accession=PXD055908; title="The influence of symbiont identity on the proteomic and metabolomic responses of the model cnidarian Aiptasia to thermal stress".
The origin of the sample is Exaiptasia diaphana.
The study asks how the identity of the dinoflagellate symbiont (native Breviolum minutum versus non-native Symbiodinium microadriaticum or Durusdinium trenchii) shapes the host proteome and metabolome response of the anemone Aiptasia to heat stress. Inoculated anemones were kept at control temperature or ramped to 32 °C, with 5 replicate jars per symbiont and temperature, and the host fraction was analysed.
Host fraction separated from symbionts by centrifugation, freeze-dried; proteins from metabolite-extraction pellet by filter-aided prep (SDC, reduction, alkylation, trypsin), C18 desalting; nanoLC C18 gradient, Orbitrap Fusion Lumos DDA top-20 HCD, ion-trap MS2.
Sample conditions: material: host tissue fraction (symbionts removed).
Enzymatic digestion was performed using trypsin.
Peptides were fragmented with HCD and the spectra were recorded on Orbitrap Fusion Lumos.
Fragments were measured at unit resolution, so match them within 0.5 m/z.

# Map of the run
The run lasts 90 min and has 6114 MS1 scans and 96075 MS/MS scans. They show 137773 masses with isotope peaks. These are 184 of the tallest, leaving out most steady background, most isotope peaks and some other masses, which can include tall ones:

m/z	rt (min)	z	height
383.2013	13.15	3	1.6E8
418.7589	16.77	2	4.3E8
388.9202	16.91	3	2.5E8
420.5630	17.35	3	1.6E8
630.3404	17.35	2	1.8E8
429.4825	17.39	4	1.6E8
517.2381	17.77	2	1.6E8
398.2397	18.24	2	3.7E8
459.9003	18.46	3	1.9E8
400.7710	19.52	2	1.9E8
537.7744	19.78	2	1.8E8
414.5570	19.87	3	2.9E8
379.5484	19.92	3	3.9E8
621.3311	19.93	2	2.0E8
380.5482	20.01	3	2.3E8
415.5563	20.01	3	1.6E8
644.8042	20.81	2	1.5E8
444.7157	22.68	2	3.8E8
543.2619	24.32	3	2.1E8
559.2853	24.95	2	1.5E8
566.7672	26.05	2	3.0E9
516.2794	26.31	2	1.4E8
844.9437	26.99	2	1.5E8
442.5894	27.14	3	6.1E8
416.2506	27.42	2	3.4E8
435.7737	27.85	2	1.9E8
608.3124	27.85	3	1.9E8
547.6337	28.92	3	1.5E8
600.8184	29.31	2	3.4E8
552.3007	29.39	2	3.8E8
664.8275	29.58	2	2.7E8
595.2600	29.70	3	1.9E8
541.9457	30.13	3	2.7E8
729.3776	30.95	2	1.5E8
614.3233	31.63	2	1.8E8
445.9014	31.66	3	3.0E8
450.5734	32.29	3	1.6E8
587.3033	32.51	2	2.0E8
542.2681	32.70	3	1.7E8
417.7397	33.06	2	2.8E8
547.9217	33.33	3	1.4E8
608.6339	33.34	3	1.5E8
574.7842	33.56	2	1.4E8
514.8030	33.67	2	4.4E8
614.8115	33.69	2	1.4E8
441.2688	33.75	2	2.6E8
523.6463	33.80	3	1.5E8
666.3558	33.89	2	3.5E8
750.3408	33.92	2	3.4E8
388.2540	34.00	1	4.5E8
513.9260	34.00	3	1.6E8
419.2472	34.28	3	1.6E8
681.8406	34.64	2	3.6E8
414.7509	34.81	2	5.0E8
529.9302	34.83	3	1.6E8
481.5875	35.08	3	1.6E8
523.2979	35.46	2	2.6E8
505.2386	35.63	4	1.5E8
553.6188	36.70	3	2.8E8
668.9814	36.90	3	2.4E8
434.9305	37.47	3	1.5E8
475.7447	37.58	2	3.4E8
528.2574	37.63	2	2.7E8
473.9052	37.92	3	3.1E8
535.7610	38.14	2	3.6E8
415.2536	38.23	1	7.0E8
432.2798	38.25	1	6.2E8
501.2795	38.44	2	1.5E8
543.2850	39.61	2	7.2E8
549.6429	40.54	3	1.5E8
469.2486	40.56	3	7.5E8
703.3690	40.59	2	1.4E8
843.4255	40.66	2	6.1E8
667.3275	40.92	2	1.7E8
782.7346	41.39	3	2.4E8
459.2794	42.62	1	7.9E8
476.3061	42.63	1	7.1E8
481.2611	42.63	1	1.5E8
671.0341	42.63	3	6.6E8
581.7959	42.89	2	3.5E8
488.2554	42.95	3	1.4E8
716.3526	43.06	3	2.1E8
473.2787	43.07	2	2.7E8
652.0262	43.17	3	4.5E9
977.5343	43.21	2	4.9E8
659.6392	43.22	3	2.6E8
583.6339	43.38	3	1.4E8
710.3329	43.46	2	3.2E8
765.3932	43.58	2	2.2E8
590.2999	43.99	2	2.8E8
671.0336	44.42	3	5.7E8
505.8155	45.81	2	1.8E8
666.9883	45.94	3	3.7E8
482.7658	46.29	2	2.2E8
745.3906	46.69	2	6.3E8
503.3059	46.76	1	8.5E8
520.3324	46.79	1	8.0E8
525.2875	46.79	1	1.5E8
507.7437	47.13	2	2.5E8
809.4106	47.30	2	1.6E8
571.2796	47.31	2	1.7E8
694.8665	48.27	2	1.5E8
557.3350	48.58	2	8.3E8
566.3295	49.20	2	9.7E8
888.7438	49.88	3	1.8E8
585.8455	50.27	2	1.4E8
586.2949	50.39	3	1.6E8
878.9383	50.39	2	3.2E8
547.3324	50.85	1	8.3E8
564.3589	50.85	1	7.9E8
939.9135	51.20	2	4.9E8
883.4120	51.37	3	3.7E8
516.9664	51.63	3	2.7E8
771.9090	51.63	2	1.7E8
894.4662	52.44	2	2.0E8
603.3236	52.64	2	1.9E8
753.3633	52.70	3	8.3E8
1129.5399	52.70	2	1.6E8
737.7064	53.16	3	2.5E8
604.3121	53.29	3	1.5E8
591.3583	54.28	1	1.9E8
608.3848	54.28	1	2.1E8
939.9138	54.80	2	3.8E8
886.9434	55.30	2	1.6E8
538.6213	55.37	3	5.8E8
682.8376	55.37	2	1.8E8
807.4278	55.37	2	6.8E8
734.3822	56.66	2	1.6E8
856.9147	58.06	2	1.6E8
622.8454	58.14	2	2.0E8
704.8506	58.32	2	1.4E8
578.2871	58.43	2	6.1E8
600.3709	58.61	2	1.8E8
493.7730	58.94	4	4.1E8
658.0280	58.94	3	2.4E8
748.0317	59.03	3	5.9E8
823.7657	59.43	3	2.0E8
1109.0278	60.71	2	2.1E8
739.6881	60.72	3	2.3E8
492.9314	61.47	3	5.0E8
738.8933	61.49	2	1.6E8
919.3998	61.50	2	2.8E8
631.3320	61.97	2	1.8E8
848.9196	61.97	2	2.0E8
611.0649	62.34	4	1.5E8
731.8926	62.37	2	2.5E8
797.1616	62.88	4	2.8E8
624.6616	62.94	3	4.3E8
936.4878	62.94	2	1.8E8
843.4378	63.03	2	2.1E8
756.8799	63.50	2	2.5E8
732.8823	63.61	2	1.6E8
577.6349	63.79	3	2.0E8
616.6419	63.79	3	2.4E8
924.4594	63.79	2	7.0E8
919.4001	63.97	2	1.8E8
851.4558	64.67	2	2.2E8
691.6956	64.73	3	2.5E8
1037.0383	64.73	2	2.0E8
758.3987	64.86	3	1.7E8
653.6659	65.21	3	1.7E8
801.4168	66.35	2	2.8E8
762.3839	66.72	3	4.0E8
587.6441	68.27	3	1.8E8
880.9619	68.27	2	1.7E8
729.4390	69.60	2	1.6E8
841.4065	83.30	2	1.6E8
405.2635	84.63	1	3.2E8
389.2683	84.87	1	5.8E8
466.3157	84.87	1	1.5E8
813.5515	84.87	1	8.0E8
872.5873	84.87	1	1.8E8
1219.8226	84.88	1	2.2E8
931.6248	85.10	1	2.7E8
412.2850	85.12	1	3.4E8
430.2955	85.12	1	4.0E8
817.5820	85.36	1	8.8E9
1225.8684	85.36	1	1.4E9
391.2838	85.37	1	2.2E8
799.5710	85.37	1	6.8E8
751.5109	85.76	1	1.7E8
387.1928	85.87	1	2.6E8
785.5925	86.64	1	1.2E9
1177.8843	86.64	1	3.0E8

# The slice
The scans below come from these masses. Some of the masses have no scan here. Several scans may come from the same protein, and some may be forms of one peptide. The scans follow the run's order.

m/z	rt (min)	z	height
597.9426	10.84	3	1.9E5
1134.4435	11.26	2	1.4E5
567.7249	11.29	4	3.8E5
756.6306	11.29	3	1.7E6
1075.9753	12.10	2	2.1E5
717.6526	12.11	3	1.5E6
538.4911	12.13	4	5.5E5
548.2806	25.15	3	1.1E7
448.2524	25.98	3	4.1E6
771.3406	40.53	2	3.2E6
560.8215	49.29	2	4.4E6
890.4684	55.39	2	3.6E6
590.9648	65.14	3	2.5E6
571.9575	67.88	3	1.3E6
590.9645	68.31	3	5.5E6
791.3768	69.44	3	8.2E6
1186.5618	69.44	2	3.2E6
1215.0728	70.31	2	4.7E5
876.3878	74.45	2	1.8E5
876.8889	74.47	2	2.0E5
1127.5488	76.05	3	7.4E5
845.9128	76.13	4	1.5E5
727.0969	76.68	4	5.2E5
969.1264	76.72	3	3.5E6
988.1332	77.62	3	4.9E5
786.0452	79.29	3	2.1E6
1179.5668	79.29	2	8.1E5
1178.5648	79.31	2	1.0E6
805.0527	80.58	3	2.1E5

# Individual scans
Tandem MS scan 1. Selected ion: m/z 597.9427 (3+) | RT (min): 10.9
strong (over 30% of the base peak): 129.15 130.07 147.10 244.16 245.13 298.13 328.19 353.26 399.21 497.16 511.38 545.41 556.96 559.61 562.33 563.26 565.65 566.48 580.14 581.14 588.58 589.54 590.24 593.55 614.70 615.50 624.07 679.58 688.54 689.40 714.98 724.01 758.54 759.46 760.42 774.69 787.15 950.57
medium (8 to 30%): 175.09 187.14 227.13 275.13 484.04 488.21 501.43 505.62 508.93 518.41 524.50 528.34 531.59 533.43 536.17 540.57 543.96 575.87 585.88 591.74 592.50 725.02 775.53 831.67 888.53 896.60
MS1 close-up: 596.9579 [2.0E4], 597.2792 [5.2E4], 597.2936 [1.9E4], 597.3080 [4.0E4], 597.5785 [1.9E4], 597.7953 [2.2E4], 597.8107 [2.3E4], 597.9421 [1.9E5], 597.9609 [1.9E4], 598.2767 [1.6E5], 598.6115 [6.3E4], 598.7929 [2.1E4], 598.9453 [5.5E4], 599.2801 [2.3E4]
Peptide matches:
* EDTAEETKEPEEEKK (secure)
Protein: Calreticulin (A0A913X949)
Explained peaks:
- y1-H2O, 129.15
- y1, 147.10
- b2-H2O, 227.13
- y2, 275.13
- y8++, 508.93
- b5-H2O, 528.34
- y4, 533.43
- y9++, 559.61
- b10++, 565.65
- y10++, 624.07
- y11++, 688.54
- y12++, 724.01
- y6 or b13++, 759.46
- y13++, 774.69
- y7, 888.53

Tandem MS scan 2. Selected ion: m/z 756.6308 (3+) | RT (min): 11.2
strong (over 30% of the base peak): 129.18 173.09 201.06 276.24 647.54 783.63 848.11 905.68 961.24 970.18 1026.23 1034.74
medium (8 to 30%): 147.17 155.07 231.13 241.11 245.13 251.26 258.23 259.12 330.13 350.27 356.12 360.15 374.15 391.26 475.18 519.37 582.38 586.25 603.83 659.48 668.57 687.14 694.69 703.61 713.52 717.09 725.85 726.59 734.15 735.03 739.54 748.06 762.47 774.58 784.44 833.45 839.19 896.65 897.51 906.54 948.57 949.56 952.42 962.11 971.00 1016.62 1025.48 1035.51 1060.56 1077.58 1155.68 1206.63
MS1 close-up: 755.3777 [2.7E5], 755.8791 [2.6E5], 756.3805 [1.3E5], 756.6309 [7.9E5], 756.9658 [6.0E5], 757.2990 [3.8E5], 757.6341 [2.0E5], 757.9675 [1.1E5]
Peptide matches:
* AEEEDEDDEEEDADKKDEK (secure)
Protein: Calreticulin (A0A913X949)
Explained peaks:
- y1-H2O, 129.18
- y1, 147.17
- a2, 173.09
- b2, 201.06
- y2-H2O, 258.23
- y2, 276.24
- b3, 330.13
- y9+++, 360.15
- y3, 391.26
- y4, 519.37
- y10++, 603.83
- y5, 647.54
- y11++, 668.57
- y12++, 725.85
- y6, 762.47
- y13-H2O++, 774.58
- y13++, 783.63
- y7, 833.45
- y14++, 848.11
- y15++, 905.68
- y8, 948.57
- y8 iso1, 949.56
- y16++, 970.18
- y17-H2O++, 1025.48
- y17++, 1034.74
- y9-NH3, 1060.56
- y9, 1077.58
- y10, 1206.63

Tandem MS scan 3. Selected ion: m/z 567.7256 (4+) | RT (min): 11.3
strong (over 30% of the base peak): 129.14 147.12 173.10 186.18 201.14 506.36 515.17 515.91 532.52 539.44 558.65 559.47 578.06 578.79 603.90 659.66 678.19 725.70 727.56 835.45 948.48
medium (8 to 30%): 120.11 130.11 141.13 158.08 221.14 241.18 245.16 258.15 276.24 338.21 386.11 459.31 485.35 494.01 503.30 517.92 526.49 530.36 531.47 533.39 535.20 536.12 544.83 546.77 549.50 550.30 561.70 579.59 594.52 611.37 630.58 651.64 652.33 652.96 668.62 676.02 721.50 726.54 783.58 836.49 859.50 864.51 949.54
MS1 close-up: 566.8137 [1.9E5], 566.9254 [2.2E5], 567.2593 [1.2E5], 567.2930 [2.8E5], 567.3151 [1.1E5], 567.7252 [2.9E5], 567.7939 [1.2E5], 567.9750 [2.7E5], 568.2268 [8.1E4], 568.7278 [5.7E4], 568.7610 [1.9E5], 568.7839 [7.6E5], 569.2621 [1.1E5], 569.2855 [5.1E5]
The same neutral mass as scan 2, at another charge and at about the same time. Recurring here: that scan's b2, y1, y2, y8, y10++, y11++, y12++ and y13++.
Peptide matches:
* AEEEDEDDEEEDADKKDEK (secure)
Protein: Calreticulin (A0A913X949)
Explained peaks:
- y1-H2O, 129.14
- y1, 147.12
- a2, 173.10
- b2, 201.14
- y2-H2O, 258.15
- y2, 276.24
- b4, 459.31
- y9++, 539.44
- y10++, 603.90
- y11++, 668.62
- y12++, 725.70
- y13++, 783.58
- y8, 948.48
- y8 iso1, 949.54

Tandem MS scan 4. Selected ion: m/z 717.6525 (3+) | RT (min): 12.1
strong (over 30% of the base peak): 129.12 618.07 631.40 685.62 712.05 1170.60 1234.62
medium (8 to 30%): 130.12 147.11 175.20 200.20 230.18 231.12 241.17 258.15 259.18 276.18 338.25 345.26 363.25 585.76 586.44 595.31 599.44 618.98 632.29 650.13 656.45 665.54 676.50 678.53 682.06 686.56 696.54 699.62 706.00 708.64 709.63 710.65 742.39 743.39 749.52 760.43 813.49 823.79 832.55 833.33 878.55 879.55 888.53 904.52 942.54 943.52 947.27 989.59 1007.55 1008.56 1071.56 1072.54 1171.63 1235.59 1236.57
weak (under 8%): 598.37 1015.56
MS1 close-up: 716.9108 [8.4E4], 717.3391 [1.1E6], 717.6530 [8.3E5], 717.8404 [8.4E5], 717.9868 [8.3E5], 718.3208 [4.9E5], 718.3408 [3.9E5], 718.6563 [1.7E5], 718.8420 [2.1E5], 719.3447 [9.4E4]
Peptide matches:
* EETKEDTAEETKEPEEEK (secure)
Protein: Calreticulin (A0A913X949)
Explained peaks:
- y1-H2O, 129.12
- y1, 147.11
- a2, 231.12
- b2-H2O, 241.17
- y2-H2O, 258.15
- b2 or y2-NH3, 259.18
- y2, 276.18
- y15+++, 598.37
- y5, 631.40
- b12++, 696.54
- prec-H2O+++, 712.05
- y6-H2O, 742.39
- y6-H2O iso1, 743.39
- y6, 760.43
- y14++, 832.55
- y7, 888.53
- b8, 904.52
- y16++, 947.27
- y8, 989.59
- b9-H2O, 1015.56

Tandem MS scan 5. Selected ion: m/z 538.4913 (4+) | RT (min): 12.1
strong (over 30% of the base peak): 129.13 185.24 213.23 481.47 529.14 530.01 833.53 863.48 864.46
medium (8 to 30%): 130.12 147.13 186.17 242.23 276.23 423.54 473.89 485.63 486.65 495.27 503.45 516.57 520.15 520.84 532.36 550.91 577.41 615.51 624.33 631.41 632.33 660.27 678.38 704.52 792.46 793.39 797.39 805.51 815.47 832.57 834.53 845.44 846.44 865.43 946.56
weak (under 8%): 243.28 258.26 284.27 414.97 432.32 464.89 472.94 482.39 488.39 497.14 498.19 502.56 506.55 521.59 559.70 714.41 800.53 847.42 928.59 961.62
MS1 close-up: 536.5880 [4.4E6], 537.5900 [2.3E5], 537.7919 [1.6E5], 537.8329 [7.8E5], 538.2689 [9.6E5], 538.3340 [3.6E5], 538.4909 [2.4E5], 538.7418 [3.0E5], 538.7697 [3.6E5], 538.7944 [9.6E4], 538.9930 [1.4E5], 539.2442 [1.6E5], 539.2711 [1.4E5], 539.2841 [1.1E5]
Same neutral mass as scan 4, in a different charge state and at about the same time. Shared peaks include scan 4's y1, y2, y5 and y14++.
Peptide matches:
* EETKEDTAEETKEPEEEK (secure)
Protein: Calreticulin (A0A913X949)
Explained peaks:
- y1-H2O, 129.13
- y1, 147.13
- y2-H2O, 258.26
- y2, 276.23
- b4, 488.39
- y10-H2O++, 615.51
- y10++, 624.33
- y5, 631.41
- y11++, 660.27
- b6-H2O, 714.41
- b14-H2O++, 800.53
- b7-H2O, 815.47
- y14++, 832.57
- b7, 833.53
- b7 iso1, 834.53

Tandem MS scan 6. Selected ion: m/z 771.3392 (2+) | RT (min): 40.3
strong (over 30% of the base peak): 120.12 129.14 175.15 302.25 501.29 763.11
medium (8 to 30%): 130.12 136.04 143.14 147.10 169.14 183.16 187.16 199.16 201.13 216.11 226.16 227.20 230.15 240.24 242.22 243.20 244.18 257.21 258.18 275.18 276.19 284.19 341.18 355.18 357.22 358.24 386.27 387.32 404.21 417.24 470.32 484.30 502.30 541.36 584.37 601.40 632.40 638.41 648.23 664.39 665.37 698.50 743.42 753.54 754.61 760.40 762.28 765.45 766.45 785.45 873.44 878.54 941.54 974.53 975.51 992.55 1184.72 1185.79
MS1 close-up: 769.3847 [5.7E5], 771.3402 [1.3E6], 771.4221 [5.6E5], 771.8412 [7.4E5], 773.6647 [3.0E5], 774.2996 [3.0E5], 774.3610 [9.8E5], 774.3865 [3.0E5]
Peptide matches:
* GDFDDNLTYPEQK (secure)
Protein: Vacuolar protein sorting-associated protein 29 (A0A913XJK4)
Explained peaks:
- imm F, 120.12
- y1-H2O, 129.14
- imm Y, 136.04
- y1, 147.10
- y2-H2O, 257.21
- y2-NH3, 258.18
- y2, 275.18
- b3-H2O, 302.25
- y3-H2O, 386.27
- y3, 404.21
- b4-H2O, 417.24
- y4-NH3, 484.30
- y4, 501.29
- y4 iso1, 502.30
- y5, 664.39
- y5 iso1, 665.37
- b7-NH3, 760.40
- prec-H2O++, 762.28
- y6, 765.45
- y6 iso1, 766.45
- y7, 878.54
- y8-H2O, 974.53
- y8-NH3, 975.51
- y8, 992.55

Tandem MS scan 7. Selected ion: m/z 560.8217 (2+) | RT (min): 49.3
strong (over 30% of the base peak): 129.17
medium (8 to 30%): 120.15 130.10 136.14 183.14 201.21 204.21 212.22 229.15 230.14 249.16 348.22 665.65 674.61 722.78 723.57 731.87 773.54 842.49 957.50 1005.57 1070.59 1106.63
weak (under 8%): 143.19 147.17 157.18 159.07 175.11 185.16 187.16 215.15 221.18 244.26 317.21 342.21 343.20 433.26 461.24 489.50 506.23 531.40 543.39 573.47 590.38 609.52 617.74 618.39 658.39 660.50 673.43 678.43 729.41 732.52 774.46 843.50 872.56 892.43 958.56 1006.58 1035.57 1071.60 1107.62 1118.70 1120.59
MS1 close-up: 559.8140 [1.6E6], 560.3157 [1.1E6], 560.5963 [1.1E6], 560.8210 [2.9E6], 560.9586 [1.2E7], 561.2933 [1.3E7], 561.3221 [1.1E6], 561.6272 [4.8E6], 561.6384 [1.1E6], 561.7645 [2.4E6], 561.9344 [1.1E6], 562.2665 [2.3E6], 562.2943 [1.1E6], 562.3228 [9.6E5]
Peptide matches:
* (-17.03)-QHVIETLIGK (secure)
Protein: Chaperonin containing TCP1 subunit 5 (A0A913YCZ5)
Explained peaks:
- y1-H2O, 129.17
- y1, 147.17
- y2-NH3, 187.16
- y2, 204.21
- a2, 221.18
- b2, 249.16
- y3, 317.21
- b3, 348.22
- a4, 433.26
- b4, 461.24
- y5, 531.40
- b5, 590.38
- y6, 660.50
- b6-H2O, 673.43
- y7, 773.54
- y7 iso1, 774.46
- y8, 872.56
- b9-NH3, 957.50
- b9-NH3 iso1, 958.56

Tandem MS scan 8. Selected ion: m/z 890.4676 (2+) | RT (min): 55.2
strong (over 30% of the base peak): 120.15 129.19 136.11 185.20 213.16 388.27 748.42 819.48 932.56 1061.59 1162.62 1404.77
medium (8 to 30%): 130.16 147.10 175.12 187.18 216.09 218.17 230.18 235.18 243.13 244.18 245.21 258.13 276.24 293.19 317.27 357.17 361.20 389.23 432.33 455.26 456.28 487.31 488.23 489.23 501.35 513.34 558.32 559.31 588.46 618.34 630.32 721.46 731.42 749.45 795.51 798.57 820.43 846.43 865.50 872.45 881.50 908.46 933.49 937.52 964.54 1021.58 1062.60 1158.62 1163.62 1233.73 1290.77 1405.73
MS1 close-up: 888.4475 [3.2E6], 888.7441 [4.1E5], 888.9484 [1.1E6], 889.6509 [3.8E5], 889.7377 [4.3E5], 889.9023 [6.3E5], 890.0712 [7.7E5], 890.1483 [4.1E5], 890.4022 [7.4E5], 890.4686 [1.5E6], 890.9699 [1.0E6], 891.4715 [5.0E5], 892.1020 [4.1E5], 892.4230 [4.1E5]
Peptide matches:
* IVYGGGATEIAC(+57.02)SLAVAK (secure)
Protein: Chaperonin containing TCP1 subunit 5 (A0A913YCZ5)
Explained peaks:
- y1-H2O, 129.19
- imm Y, 136.11
- y1, 147.10
- a2, 185.20
- b2, 213.16
- y2, 218.17
- y3, 317.27
- y4, 388.27
- y5, 501.35
- y6, 588.46
- b7, 618.34
- y7-NH3, 731.42
- y7, 748.42
- y8, 819.48
- y8 iso1, 820.43
- prec-H2O++, 881.50
- y9, 932.56
- y9 iso1, 933.49
- y10, 1061.59
- y10 iso1, 1062.60
- y11, 1162.62
- y11 iso1, 1163.62
- y12, 1233.73
- y13, 1290.77
- y15, 1404.77
- y15 iso1, 1405.73

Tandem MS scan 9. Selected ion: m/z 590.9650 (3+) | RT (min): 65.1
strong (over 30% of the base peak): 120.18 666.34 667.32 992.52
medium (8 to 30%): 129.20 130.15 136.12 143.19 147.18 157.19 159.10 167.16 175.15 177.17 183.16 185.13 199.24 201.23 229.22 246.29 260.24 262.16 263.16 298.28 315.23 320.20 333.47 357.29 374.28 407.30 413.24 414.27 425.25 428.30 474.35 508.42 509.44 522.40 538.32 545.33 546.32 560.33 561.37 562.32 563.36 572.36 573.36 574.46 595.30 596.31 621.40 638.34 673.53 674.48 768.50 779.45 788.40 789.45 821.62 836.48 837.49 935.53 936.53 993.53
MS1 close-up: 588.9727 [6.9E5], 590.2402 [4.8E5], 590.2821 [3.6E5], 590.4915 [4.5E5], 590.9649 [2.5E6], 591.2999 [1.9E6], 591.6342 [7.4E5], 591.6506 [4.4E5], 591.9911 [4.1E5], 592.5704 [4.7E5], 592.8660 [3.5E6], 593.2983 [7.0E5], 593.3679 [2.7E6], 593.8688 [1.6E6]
Peptide matches:
* (+57.02)-HDDIGAIGFDLWQVK (uncertain)
* H(+57.02)DDIGAIGFDLWQVK (outside chance)
Protein: Calreticulin (A0A913X949), if the peptide is right
Explained peaks (first sequence):
- imm F, 120.18
- y1, 147.18
- imm W, 159.10
- a1, 167.16
- y2-NH3, 229.22
- y2, 246.29
- b5++, 298.28
- y3-NH3, 357.29
- y3, 374.28
- b3, 425.25
- b4, 538.32
- y4, 560.33
- b5, 595.30
- b5 iso1, 596.31
- a6, 638.34
- b6, 666.34
- b6 iso1, 667.32
- y5, 673.53
- y5 iso1, 674.48
- b7, 779.45
- y6, 788.40
- y6 iso1, 789.45
- b8, 836.48
- b8 iso1, 837.49
- y7, 935.53
- y7 iso1, 936.53
- y8, 992.52
- y8 iso1, 993.53

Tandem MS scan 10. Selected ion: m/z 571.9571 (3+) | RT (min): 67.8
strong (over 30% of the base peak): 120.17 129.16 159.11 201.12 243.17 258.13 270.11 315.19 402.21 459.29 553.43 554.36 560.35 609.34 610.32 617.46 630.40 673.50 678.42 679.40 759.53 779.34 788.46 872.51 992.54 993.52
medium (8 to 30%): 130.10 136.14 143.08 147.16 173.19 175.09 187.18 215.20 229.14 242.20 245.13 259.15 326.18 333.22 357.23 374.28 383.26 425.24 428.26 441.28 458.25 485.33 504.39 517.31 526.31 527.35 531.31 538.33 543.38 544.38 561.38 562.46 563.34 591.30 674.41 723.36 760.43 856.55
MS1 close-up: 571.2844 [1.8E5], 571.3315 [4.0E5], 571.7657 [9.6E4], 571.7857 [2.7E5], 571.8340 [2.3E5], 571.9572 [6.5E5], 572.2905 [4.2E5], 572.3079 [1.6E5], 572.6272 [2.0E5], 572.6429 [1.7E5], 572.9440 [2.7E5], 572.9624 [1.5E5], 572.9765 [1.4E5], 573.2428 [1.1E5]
Peptide matches:
* HDDIGAIGFDLWQVK (secure)
Protein: Calreticulin (A0A913X949)
Explained peaks:
- imm F, 120.17
- y1-H2O, 129.16
- y1, 147.16
- imm W, 159.11
- y2-NH3, 229.14
- b5++, 270.11
- y3-NH3, 357.23
- y3, 374.28
- b5, 538.33
- y9-H2O++, 544.38
- y9++, 553.43
- y4, 560.35
- b6-H2O, 591.30
- b6, 609.34
- b6 iso1, 610.32
- y11++, 617.46
- y5, 673.50
- b8, 779.34
- y6, 788.46
- y8, 992.54
- y8 iso1, 993.52

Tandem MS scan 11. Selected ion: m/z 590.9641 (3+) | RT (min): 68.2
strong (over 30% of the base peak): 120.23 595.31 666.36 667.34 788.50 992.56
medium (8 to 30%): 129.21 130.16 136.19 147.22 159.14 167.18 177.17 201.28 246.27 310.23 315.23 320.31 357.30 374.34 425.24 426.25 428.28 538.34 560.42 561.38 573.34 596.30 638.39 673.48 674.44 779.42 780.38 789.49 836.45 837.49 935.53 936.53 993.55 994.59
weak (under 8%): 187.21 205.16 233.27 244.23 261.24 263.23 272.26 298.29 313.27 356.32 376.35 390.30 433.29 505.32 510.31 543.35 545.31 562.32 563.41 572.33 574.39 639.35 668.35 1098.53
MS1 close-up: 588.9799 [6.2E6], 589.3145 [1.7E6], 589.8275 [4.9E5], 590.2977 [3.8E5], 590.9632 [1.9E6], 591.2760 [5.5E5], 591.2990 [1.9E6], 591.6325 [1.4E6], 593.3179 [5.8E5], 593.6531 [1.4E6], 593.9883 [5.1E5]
Peptide matches:
* (+57.02)-HDDIGAIGFDLWQVK (uncertain)
* H(+57.02)DDIGAIGFDLWQVK (outside chance)
Protein: Calreticulin (A0A913X949), if the peptide is right
Explained peaks (first sequence):
- imm F, 120.23
- y1-H2O, 129.21
- y1-NH3, 130.16
- y1, 147.22
- imm W, 159.14
- a1, 167.18
- y2, 246.27
- b5++, 298.29
- b2, 310.23
- y3-H2O, 356.32
- y3-NH3, 357.30
- y3, 374.34
- b7++, 390.30
- b3, 425.24
- a4, 510.31
- b4, 538.34
- y4-NH3, 543.35
- y4, 560.42
- y4 iso1, 561.38
- b5, 595.31
- b5 iso1, 596.30
- a6, 638.39
- b6, 666.36
- b6 iso1, 667.34
- y5, 673.48
- y5 iso1, 674.44
- b7, 779.42
- b7 iso1, 780.38
- y6, 788.50
- y6 iso1, 789.49
- b8, 836.45
- b8 iso1, 837.49
- y7, 935.53
- y7 iso1, 936.53
- y8, 992.56
- y8 iso1, 993.55
- b10, 1098.53

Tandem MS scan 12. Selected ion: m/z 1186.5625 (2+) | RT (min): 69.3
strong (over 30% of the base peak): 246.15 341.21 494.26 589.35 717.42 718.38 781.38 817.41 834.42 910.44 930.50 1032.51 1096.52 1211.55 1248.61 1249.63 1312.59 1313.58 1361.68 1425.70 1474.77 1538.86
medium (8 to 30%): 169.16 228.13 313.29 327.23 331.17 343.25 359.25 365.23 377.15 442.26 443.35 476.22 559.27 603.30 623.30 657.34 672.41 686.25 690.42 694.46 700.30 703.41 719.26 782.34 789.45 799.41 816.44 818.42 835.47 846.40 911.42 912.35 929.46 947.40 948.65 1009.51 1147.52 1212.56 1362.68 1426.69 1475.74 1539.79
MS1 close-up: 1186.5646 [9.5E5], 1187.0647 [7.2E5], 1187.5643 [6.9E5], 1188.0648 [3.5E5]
Peptide matches:
* SGTIFDNVLITDSVESAEEM(+15.99)AK (secure)
Protein: Calreticulin (A0A913X949)
Explained peaks:
- b3-H2O, 228.13
- b3, 246.15
- a4, 331.17
- b4-H2O, 341.21
- b4, 359.25
- y3, 365.23
- y4-H2O, 476.22
- y4, 494.26
- b6-H2O, 603.30
- y5, 623.30
- y6, 694.46
- b7-H2O, 717.42
- y7, 781.38
- y7 iso1, 782.34
- b8-H2O, 816.44
- b8-NH3, 817.41
- b8-NH3 iso1, 818.42
- b8, 834.42
- b8 iso1, 835.47
- y8, 910.44
- y8 iso1, 911.42
- b9-H2O, 929.46
- b9-NH3, 930.50
- b9, 947.40
- y9, 1009.51
- y10, 1096.52
- y11, 1211.55
- y11 iso1, 1212.56
- y12, 1312.59
- y12 iso1, 1313.58
- y13, 1425.70
- y13 iso1, 1426.69
- y14, 1538.86
- y14 iso1, 1539.79

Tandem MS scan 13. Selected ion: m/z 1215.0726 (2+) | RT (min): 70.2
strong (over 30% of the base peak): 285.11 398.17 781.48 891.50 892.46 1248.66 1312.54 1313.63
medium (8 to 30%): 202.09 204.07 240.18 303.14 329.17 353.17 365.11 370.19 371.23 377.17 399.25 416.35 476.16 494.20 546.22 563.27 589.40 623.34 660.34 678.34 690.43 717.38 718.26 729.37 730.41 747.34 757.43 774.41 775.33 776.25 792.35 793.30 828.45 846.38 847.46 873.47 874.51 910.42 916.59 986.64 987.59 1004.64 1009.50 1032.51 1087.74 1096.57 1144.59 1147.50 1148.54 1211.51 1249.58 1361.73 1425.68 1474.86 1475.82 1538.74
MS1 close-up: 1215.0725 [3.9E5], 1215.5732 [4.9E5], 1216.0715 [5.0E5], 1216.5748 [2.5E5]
Relative to scan 12, this peptide measures about 57.02 Da heavier. Recurring here: scan 12's y7, y8, y9, y10, y11, y12, y13 and y14. Shifted by that mass: scan 12's b3 to 303.14, b4 to 416.35, b8 to 891.50, b9 to 1004.64.
Peptide matches:
* (+57.02)-SGTIFDNVLITDSVESAEEM(+15.99)AK (favoured)
Protein: Calreticulin (A0A913X949), if the peptide is right
Explained peaks:
- b2, 202.09
- b3-H2O, 285.11
- b3, 303.14
- y3, 365.11
- b4-H2O, 398.17
- b4-H2O iso1, 399.25
- b4, 416.35
- y4, 494.20
- b5, 563.27
- y5, 623.34
- b6-H2O, 660.34
- b6, 678.34
- b7-H2O, 774.41
- b7-NH3, 775.33
- b7-NH3 iso1, 776.25
- y7, 781.48
- b7, 792.35
- b7 iso1, 793.30
- b8-H2O, 873.47
- b8-NH3, 874.51
- b8, 891.50
- b8 iso1, 892.46
- y8, 910.42
- b9, 1004.64
- y9, 1009.50
- y10, 1096.57
- y11, 1211.51
- y12, 1312.54
- y12 iso1, 1313.63
- y13, 1425.68
- y14, 1538.74

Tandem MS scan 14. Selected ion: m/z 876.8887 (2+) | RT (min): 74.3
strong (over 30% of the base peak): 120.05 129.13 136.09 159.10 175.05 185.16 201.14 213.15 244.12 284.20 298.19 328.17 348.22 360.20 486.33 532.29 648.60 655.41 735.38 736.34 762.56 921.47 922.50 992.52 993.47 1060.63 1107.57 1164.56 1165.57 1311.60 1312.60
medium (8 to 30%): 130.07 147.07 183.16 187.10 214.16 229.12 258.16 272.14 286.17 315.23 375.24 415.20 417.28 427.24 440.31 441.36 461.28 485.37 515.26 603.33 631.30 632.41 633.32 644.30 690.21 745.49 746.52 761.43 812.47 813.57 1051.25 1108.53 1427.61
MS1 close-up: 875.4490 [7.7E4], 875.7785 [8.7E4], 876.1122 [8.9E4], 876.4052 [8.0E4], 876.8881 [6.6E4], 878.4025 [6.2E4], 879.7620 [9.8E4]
Peptide matches:
* LDPDFGDAWSYFYR via the M+1 peak (secure)
Protein: Pre-mRNA-processing factor 6 (A0A913XY39)
Explained peaks:
- imm F, 120.05
- imm Y, 136.09
- imm W, 159.10
- y1, 175.05
- a2, 201.14
- b2, 229.12
- a3, 298.19
- y3, 485.37
- y4-NH3, 631.30
- y5, 735.38
- y12++, 762.56
- y6, 921.47
- y6 iso1, 922.50
- y7, 992.52
- y7 iso1, 993.47
- y8, 1107.57
- y8 iso1, 1108.53
- y9, 1164.56
- y9 iso1, 1165.57
- y10, 1311.60
- y10 iso1, 1312.60

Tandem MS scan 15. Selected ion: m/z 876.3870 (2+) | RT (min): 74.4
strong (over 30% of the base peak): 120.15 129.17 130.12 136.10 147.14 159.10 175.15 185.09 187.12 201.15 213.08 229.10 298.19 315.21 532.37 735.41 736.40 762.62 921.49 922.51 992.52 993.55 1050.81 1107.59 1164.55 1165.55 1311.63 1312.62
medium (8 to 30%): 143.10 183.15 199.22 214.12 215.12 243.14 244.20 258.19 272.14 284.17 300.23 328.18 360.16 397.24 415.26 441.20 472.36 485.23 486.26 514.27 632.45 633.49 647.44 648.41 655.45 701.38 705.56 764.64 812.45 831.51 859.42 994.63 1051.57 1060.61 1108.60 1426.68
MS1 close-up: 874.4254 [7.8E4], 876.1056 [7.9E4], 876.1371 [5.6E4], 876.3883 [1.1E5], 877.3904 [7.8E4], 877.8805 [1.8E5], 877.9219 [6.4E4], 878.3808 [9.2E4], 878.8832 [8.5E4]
Peptide matches:
* LDPDFGDAWSYFYR (secure)
Protein: Pre-mRNA-processing factor 6 (A0A913XY39)
Explained peaks:
- imm F, 120.15
- imm Y, 136.10
- imm W, 159.10
- y1, 175.15
- a2, 201.15
- b2, 229.10
- a3, 298.19
- b4, 441.20
- y3, 485.23
- y10-H2O++, 647.44
- y4, 648.41
- y5, 735.41
- y5 iso1, 736.40
- y12++, 762.62
- b8, 831.51
- y6, 921.49
- y6 iso1, 922.51
- y7, 992.52
- y7 iso1, 993.55
- y8, 1107.59
- y8 iso1, 1108.60
- y9, 1164.55
- y9 iso1, 1165.55
- y10, 1311.63
- y10 iso1, 1312.62
- y11, 1426.68

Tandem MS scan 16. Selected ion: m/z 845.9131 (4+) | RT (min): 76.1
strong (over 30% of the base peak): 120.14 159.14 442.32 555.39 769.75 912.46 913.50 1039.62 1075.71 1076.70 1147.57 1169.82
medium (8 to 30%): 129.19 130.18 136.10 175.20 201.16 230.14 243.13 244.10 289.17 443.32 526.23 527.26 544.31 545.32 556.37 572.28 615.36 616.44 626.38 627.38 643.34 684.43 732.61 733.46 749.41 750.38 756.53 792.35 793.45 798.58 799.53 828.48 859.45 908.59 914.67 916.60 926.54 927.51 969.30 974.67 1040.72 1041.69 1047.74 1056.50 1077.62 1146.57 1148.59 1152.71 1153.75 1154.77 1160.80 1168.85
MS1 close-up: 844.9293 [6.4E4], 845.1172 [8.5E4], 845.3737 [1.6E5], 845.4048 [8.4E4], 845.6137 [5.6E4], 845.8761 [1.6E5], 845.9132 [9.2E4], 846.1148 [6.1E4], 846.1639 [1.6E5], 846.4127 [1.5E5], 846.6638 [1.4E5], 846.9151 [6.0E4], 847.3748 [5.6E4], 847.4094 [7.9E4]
Peptide matches:
* DTGANLAIC(+57.02)QWGFDDEANHLLLQNELPAVR (secure)
Protein: Chaperonin containing TCP1 subunit 5 (A0A913YCZ5)
Explained peaks:
- imm F, 120.14
- imm W, 159.14
- y1, 175.20
- y4, 442.32
- y4 iso1, 443.32
- a6, 544.31
- y5, 555.39
- b6, 572.28
- a7, 615.36
- b7, 643.34
- y6, 684.43
- b8, 756.53
- y7, 798.58
- y7 iso1, 799.53
- y23+++, 913.50
- y16++ or b9, 916.60
- y8, 926.54
- y9, 1039.62
- y9 iso1, 1040.72
- y18++, 1047.74
- y10, 1152.71
- y10 iso1, 1153.75

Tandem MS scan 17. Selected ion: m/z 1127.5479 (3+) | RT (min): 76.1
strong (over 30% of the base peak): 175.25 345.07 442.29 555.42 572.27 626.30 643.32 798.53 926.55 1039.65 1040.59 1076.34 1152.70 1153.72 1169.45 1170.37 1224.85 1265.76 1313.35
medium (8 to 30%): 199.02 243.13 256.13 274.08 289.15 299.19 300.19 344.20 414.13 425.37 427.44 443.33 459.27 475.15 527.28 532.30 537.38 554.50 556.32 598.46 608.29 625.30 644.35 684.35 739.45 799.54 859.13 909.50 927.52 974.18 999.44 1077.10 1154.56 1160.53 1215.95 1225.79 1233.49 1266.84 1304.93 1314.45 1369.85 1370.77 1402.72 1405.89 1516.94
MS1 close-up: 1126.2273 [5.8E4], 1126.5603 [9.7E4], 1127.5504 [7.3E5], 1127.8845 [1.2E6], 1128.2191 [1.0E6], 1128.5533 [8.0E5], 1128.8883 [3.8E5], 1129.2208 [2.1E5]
Same neutral mass as scan 16, in a different charge state and at about the same time. Recurring here: that scan's y1, y4, y5, y6, y7, y8, y9 and y10.
Peptide matches:
* DTGANLAIC(+57.02)QWGFDDEANHLLLQNELPAVR (secure)
Protein: Chaperonin containing TCP1 subunit 5 (A0A913YCZ5)
Explained peaks:
- y1, 175.25
- b2-H2O, 199.02
- b3-H2O or y2-H2O, 256.13
- b3, 274.08
- b4, 345.07
- y4-NH3, 425.37
- y4, 442.29
- y4 iso1, 443.33
- b5, 459.27
- y5-H2O, 537.38
- y5, 555.42
- y5 iso1, 556.32
- b6, 572.27
- b7-H2O, 625.30
- b7-NH3, 626.30
- b7, 643.32
- b7 iso1, 644.35
- y6, 684.35
- b8-NH3, 739.45
- y7, 798.53
- y7 iso1, 799.54
- y15++, 859.13
- y8-NH3, 909.50
- y8, 926.55
- y8 iso1, 927.52
- y17++, 974.18
- y9, 1039.65
- y9 iso1, 1040.59
- y19++, 1076.34
- y10, 1152.70
- y10 iso1, 1153.72
- y20++, 1169.45
- y21++, 1233.49
- y11, 1265.76
- y11 iso1, 1266.84
- y22++, 1313.35
- y23++, 1369.85
- y12, 1402.72
- y13, 1516.94

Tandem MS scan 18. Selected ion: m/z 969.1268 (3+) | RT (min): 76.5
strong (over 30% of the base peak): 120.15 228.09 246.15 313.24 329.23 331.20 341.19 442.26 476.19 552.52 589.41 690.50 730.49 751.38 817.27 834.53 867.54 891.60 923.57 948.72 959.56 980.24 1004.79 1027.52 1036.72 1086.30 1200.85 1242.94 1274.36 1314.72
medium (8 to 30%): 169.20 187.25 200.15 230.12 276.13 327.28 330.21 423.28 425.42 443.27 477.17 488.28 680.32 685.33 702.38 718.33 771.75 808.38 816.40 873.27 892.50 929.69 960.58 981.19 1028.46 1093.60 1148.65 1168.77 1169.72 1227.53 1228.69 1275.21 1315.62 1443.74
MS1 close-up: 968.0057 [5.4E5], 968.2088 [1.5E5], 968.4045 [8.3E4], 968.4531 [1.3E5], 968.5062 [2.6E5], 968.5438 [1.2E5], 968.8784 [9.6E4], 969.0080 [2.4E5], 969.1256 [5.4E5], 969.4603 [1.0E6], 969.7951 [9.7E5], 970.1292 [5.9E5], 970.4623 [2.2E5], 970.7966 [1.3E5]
Compared with scan 12, the neutral mass is about 533.25 Da heavier. Recurring here: scan 12's b3 and b8. Moved by the same mass: scan 12's y4 to 1027.52 (y8 here), y6 to 1227.53 (y10 here), y7 to 1314.72 (y11 here), y8 to 1443.74 (y12 here).
Peptide matches:
* SGTIFDNVLITDSVESAEEM(+15.99)AKEFEK (secure)
Protein: Calreticulin (A0A913X949)
Explained peaks:
- imm F, 120.15
- b3-H2O, 228.09
- b3, 246.15
- y2, 276.13
- y3, 423.28
- b5-H2O, 488.28
- y4, 552.52
- y5, 680.32
- b7-NH3, 718.33
- y6, 751.38
- y13++, 771.75
- b8-H2O, 816.40
- b8, 834.53
- y15++, 873.27
- y16++, 923.57
- y17++, 980.24
- b19++, 1004.79
- y8, 1027.52
- y18++, 1036.72
- y19++, 1086.30
- b22-H2O++, 1168.77
- y21++, 1200.85
- y10, 1227.53
- y22++, 1274.36
- y11, 1314.72
- y12, 1443.74

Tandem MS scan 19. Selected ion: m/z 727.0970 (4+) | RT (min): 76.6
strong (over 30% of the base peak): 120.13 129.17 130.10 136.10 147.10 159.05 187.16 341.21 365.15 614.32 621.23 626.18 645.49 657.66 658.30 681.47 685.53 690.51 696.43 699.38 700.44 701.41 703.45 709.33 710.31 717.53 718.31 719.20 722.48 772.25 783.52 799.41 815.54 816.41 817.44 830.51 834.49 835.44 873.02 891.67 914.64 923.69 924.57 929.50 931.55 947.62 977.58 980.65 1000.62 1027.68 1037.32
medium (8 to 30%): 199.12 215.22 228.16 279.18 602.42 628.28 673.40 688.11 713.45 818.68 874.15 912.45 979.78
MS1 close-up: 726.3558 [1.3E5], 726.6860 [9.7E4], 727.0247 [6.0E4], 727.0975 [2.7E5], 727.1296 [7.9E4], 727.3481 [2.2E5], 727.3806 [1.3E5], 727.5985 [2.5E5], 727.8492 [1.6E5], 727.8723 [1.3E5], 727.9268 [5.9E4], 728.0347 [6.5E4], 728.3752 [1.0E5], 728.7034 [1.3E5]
The same neutral mass as scan 18, at another charge and at about the same time. Shared peaks include scan 18's b8, y13++, y15++, y16++ and y17++.
Peptide matches:
* SGTIFDNVLITDSVESAEEM(+15.99)AKEFEK (probable)
Protein: Calreticulin (A0A913X949)
Explained peaks:
- imm F, 120.13
- y1, 147.10
- b3-H2O, 228.16
- b6, 621.23
- b13-H2O++, 673.40
- y13++, 772.25
- y14++, 815.54
- b8, 834.49
- b8 iso1, 835.44
- y15++, 873.02
- y16++, 923.69
- b9, 947.62
- y17++, 979.78
- y8 or y18-H2O++, 1027.68

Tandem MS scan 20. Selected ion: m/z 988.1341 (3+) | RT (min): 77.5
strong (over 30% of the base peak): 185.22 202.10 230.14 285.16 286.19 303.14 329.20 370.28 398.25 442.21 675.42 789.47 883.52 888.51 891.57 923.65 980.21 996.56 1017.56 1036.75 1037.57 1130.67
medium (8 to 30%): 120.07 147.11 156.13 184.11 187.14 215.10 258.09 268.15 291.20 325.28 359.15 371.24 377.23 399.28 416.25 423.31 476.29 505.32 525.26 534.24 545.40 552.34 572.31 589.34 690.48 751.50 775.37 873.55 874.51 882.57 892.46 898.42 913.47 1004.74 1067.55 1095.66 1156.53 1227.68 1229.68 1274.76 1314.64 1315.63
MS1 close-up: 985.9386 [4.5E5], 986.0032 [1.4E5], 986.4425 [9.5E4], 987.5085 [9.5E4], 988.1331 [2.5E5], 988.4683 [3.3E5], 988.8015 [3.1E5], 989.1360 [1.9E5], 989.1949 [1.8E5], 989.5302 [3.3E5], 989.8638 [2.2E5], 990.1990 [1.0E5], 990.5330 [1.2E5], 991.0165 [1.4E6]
Against scan 19, this peptide measures about 57.02 Da heavier. Recurring here: that scan's y1, y16++ and y17++. Moved by the same mass: that scan's b8 to 891.57.
Peptide matches:
* (+57.02)-SGTIFDNVLITDSVESAEEM(+15.99)AKEFEK (favoured)
Protein: Calreticulin (A0A913X949), if the peptide is right
Explained peaks:
- imm F, 120.07
- y1, 147.11
- b2-H2O, 184.11
- b2, 202.10
- y2-H2O, 258.09
- b3-H2O, 285.16
- b3, 303.14
- b4-H2O, 398.25
- b4, 416.25
- y3, 423.31
- y4-H2O, 534.24
- b5-H2O, 545.40
- y4, 552.34
- y6, 751.50
- b7-NH3, 775.37
- b8, 891.57
- b8 iso1, 892.46
- y7, 898.42
- y16++, 923.65
- y17++, 980.21
- y18++, 1036.75
- y9, 1156.53
- y10, 1227.68
- y11, 1314.64

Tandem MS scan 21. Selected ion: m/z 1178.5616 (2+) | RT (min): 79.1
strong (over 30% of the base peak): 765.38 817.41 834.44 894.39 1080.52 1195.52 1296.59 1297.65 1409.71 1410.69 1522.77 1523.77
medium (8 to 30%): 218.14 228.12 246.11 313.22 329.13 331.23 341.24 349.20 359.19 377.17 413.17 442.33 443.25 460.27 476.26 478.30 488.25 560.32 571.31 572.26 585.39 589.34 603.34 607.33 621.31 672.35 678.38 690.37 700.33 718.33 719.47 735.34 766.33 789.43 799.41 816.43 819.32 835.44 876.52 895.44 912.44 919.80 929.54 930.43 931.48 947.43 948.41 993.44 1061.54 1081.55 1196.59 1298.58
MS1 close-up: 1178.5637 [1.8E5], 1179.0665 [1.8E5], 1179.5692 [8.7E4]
Against scan 12, this peptide measures about 16.00 Da lighter. Shared peaks include that scan's b3, b4, b8 and b9. Moved by the same mass: that scan's y3 to 349.20, y4 to 478.30, y5 to 607.33, y6 to 678.38, y7 to 765.38.
Peptide matches:
* SGTIFDNVLITDSVESAEEMAK (secure)
Protein: Calreticulin (A0A913X949)
Explained peaks:
- y2 or a3, 218.14
- b3-H2O, 228.12
- b3, 246.11
- a4 or y3-H2O, 331.23
- b4-H2O, 341.24
- y3, 349.20
- b4, 359.19
- y4-H2O, 460.27
- y4, 478.30
- b5-H2O, 488.25
- y5-H2O or y11-H2O++, 589.34
- b6-H2O, 603.34
- y5, 607.33
- b6, 621.31
- y6, 678.38
- b7-NH3, 718.33
- b7-NH3 iso1, 719.47
- b7, 735.34
- y7, 765.38
- y7 iso1, 766.33
- b8-H2O, 816.43
- b8-NH3, 817.41
- b8, 834.44
- b8 iso1, 835.44
- y8, 894.39
- y8 iso1, 895.44
- b9-H2O, 929.54
- b9-NH3, 930.43
- b9-NH3 iso1, 931.48
- b9, 947.43
- y9, 993.44
- y10, 1080.52
- y10 iso1, 1081.55
- y11, 1195.52
- y11 iso1, 1196.59
- y12, 1296.59
- y12 iso1, 1297.65
- y13, 1409.71
- y13 iso1, 1410.69
- y14, 1522.77
- y14 iso1, 1523.77

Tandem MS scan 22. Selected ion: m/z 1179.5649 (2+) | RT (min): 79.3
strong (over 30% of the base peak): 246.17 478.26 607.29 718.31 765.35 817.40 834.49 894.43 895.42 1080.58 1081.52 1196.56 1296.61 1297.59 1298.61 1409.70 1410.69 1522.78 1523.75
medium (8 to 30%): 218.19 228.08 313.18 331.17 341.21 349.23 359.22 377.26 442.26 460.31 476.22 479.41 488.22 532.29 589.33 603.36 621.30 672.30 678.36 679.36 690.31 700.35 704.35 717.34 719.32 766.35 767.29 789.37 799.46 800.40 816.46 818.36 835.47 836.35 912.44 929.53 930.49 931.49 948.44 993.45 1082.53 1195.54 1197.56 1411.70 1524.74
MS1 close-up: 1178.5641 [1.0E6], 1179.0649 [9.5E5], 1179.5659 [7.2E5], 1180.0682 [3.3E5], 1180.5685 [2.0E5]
Peptide matches:
* SGTIFDNVLITDSVESAEEMAK via the M+2 peak (probable)
Protein: Calreticulin (A0A913X949)
Explained peaks:
- y2 or a3, 218.19
- b3-H2O, 228.08
- b3, 246.17
- a4 or y3-H2O, 331.17
- b4-H2O, 341.21
- y3, 349.23
- b4, 359.22
- y4-H2O, 460.31
- y4, 478.26
- y4 iso1, 479.41
- b5-H2O, 488.22
- y5-H2O or y11-H2O++, 589.33
- b6-H2O, 603.36
- y5, 607.29
- b6, 621.30
- y6, 678.36
- b7-H2O, 717.34
- b7-NH3, 718.31
- b7-NH3 iso1, 719.32
- y7, 765.35
- y7 iso1, 766.35
- b8-H2O, 816.46
- b8-NH3, 817.40
- b8-NH3 iso1, 818.36
- b8, 834.49
- b8 iso1, 835.47
- y8, 894.43
- b9-H2O, 929.53
- b9-NH3, 930.49
- b9-NH3 iso1, 931.49
- y9, 993.45
- y10, 1080.58
- y11, 1195.54
- y12, 1296.61
- y13, 1409.70
- y14, 1522.78

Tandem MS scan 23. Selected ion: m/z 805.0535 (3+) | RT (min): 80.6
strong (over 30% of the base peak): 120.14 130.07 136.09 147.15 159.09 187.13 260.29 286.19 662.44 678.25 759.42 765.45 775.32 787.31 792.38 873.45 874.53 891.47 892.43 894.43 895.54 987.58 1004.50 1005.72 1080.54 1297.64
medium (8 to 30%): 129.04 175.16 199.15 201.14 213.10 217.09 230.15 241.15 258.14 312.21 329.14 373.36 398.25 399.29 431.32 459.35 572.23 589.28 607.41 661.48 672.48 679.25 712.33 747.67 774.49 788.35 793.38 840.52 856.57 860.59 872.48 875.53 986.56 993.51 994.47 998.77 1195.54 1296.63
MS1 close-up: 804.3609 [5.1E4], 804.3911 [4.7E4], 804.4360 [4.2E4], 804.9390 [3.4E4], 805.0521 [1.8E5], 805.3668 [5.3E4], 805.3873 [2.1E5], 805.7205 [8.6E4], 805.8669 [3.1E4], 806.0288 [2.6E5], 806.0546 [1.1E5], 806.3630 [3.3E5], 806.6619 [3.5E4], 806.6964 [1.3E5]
Peptide matches: not identified

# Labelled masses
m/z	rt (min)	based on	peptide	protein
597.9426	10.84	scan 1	EDTAEETKEPEEEKK	Calreticulin (A0A913X949)
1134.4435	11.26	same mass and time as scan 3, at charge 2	AEEEDEDDEEEDADKKDEK	Calreticulin (A0A913X949)
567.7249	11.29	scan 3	AEEEDEDDEEEDADKKDEK	Calreticulin (A0A913X949)
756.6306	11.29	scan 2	AEEEDEDDEEEDADKKDEK	Calreticulin (A0A913X949)
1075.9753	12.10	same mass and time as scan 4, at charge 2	EETKEDTAEETKEPEEEK	Calreticulin (A0A913X949)
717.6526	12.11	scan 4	EETKEDTAEETKEPEEEK	Calreticulin (A0A913X949)
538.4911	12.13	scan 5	EETKEDTAEETKEPEEEK	Calreticulin (A0A913X949)
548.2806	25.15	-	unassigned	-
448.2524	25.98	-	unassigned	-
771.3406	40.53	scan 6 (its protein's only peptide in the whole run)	GDFDDNLTYPEQK	Vacuolar protein sorting-associated protein 29 (A0A913XJK4) (rests on one peptide)
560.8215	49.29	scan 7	(-17.03)-QHVIETLIGK	Chaperonin containing TCP1 subunit 5 (A0A913YCZ5)
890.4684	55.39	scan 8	IVYGGGATEIAC(+57.02)SLAVAK	Chaperonin containing TCP1 subunit 5 (A0A913YCZ5)
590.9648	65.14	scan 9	(+57.02)-HDDIGAIGFDLWQVK (only a guess)	Calreticulin (A0A913X949), if the peptide is right
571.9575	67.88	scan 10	HDDIGAIGFDLWQVK	Calreticulin (A0A913X949)
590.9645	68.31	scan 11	(+57.02)-HDDIGAIGFDLWQVK (only a guess)	Calreticulin (A0A913X949), if the peptide is right
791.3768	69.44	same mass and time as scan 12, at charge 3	SGTIFDNVLITDSVESAEEM(+15.99)AK	Calreticulin (A0A913X949)
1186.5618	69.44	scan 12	SGTIFDNVLITDSVESAEEM(+15.99)AK	Calreticulin (A0A913X949)
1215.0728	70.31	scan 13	(+57.02)-SGTIFDNVLITDSVESAEEM(+15.99)AK (uncertain)	Calreticulin (A0A913X949), if the peptide is right
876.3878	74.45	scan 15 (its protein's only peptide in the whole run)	LDPDFGDAWSYFYR	Pre-mRNA-processing factor 6 (A0A913XY39) (rests on one peptide)
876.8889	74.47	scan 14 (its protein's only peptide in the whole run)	LDPDFGDAWSYFYR via the M+1 peak	Pre-mRNA-processing factor 6 (A0A913XY39) (rests on one peptide)
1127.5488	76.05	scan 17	DTGANLAIC(+57.02)QWGFDDEANHLLLQNELPAVR	Chaperonin containing TCP1 subunit 5 (A0A913YCZ5)
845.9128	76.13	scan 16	DTGANLAIC(+57.02)QWGFDDEANHLLLQNELPAVR	Chaperonin containing TCP1 subunit 5 (A0A913YCZ5)
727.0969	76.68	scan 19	SGTIFDNVLITDSVESAEEM(+15.99)AKEFEK	Calreticulin (A0A913X949)
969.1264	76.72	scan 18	SGTIFDNVLITDSVESAEEM(+15.99)AKEFEK	Calreticulin (A0A913X949)
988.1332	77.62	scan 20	(+57.02)-SGTIFDNVLITDSVESAEEM(+15.99)AKEFEK (uncertain)	Calreticulin (A0A913X949), if the peptide is right
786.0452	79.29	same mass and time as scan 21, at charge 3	SGTIFDNVLITDSVESAEEMAK	Calreticulin (A0A913X949)
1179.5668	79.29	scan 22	SGTIFDNVLITDSVESAEEMAK via the M+2 peak	Calreticulin (A0A913X949)
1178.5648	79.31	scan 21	SGTIFDNVLITDSVESAEEMAK	Calreticulin (A0A913X949)
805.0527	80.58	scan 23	unassigned	-

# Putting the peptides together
- Scans 1, 2, 3, 4, 5, 10, 12, 18, 19, 21 and 22: 6 peptides of Calreticulin (A0A913X949). These scans cover residues 307-347, 383-401 and 414-432 of its 445 residues. Scans 9, 11, 13 and 20 may belong here too.
- Scans 7, 8, 16 and 17: 3 peptides of Chaperonin containing TCP1 subunit 5 (A0A913YCZ5). These scans cover residues 29-58, 153-170 and 239-248 of its 277 residues.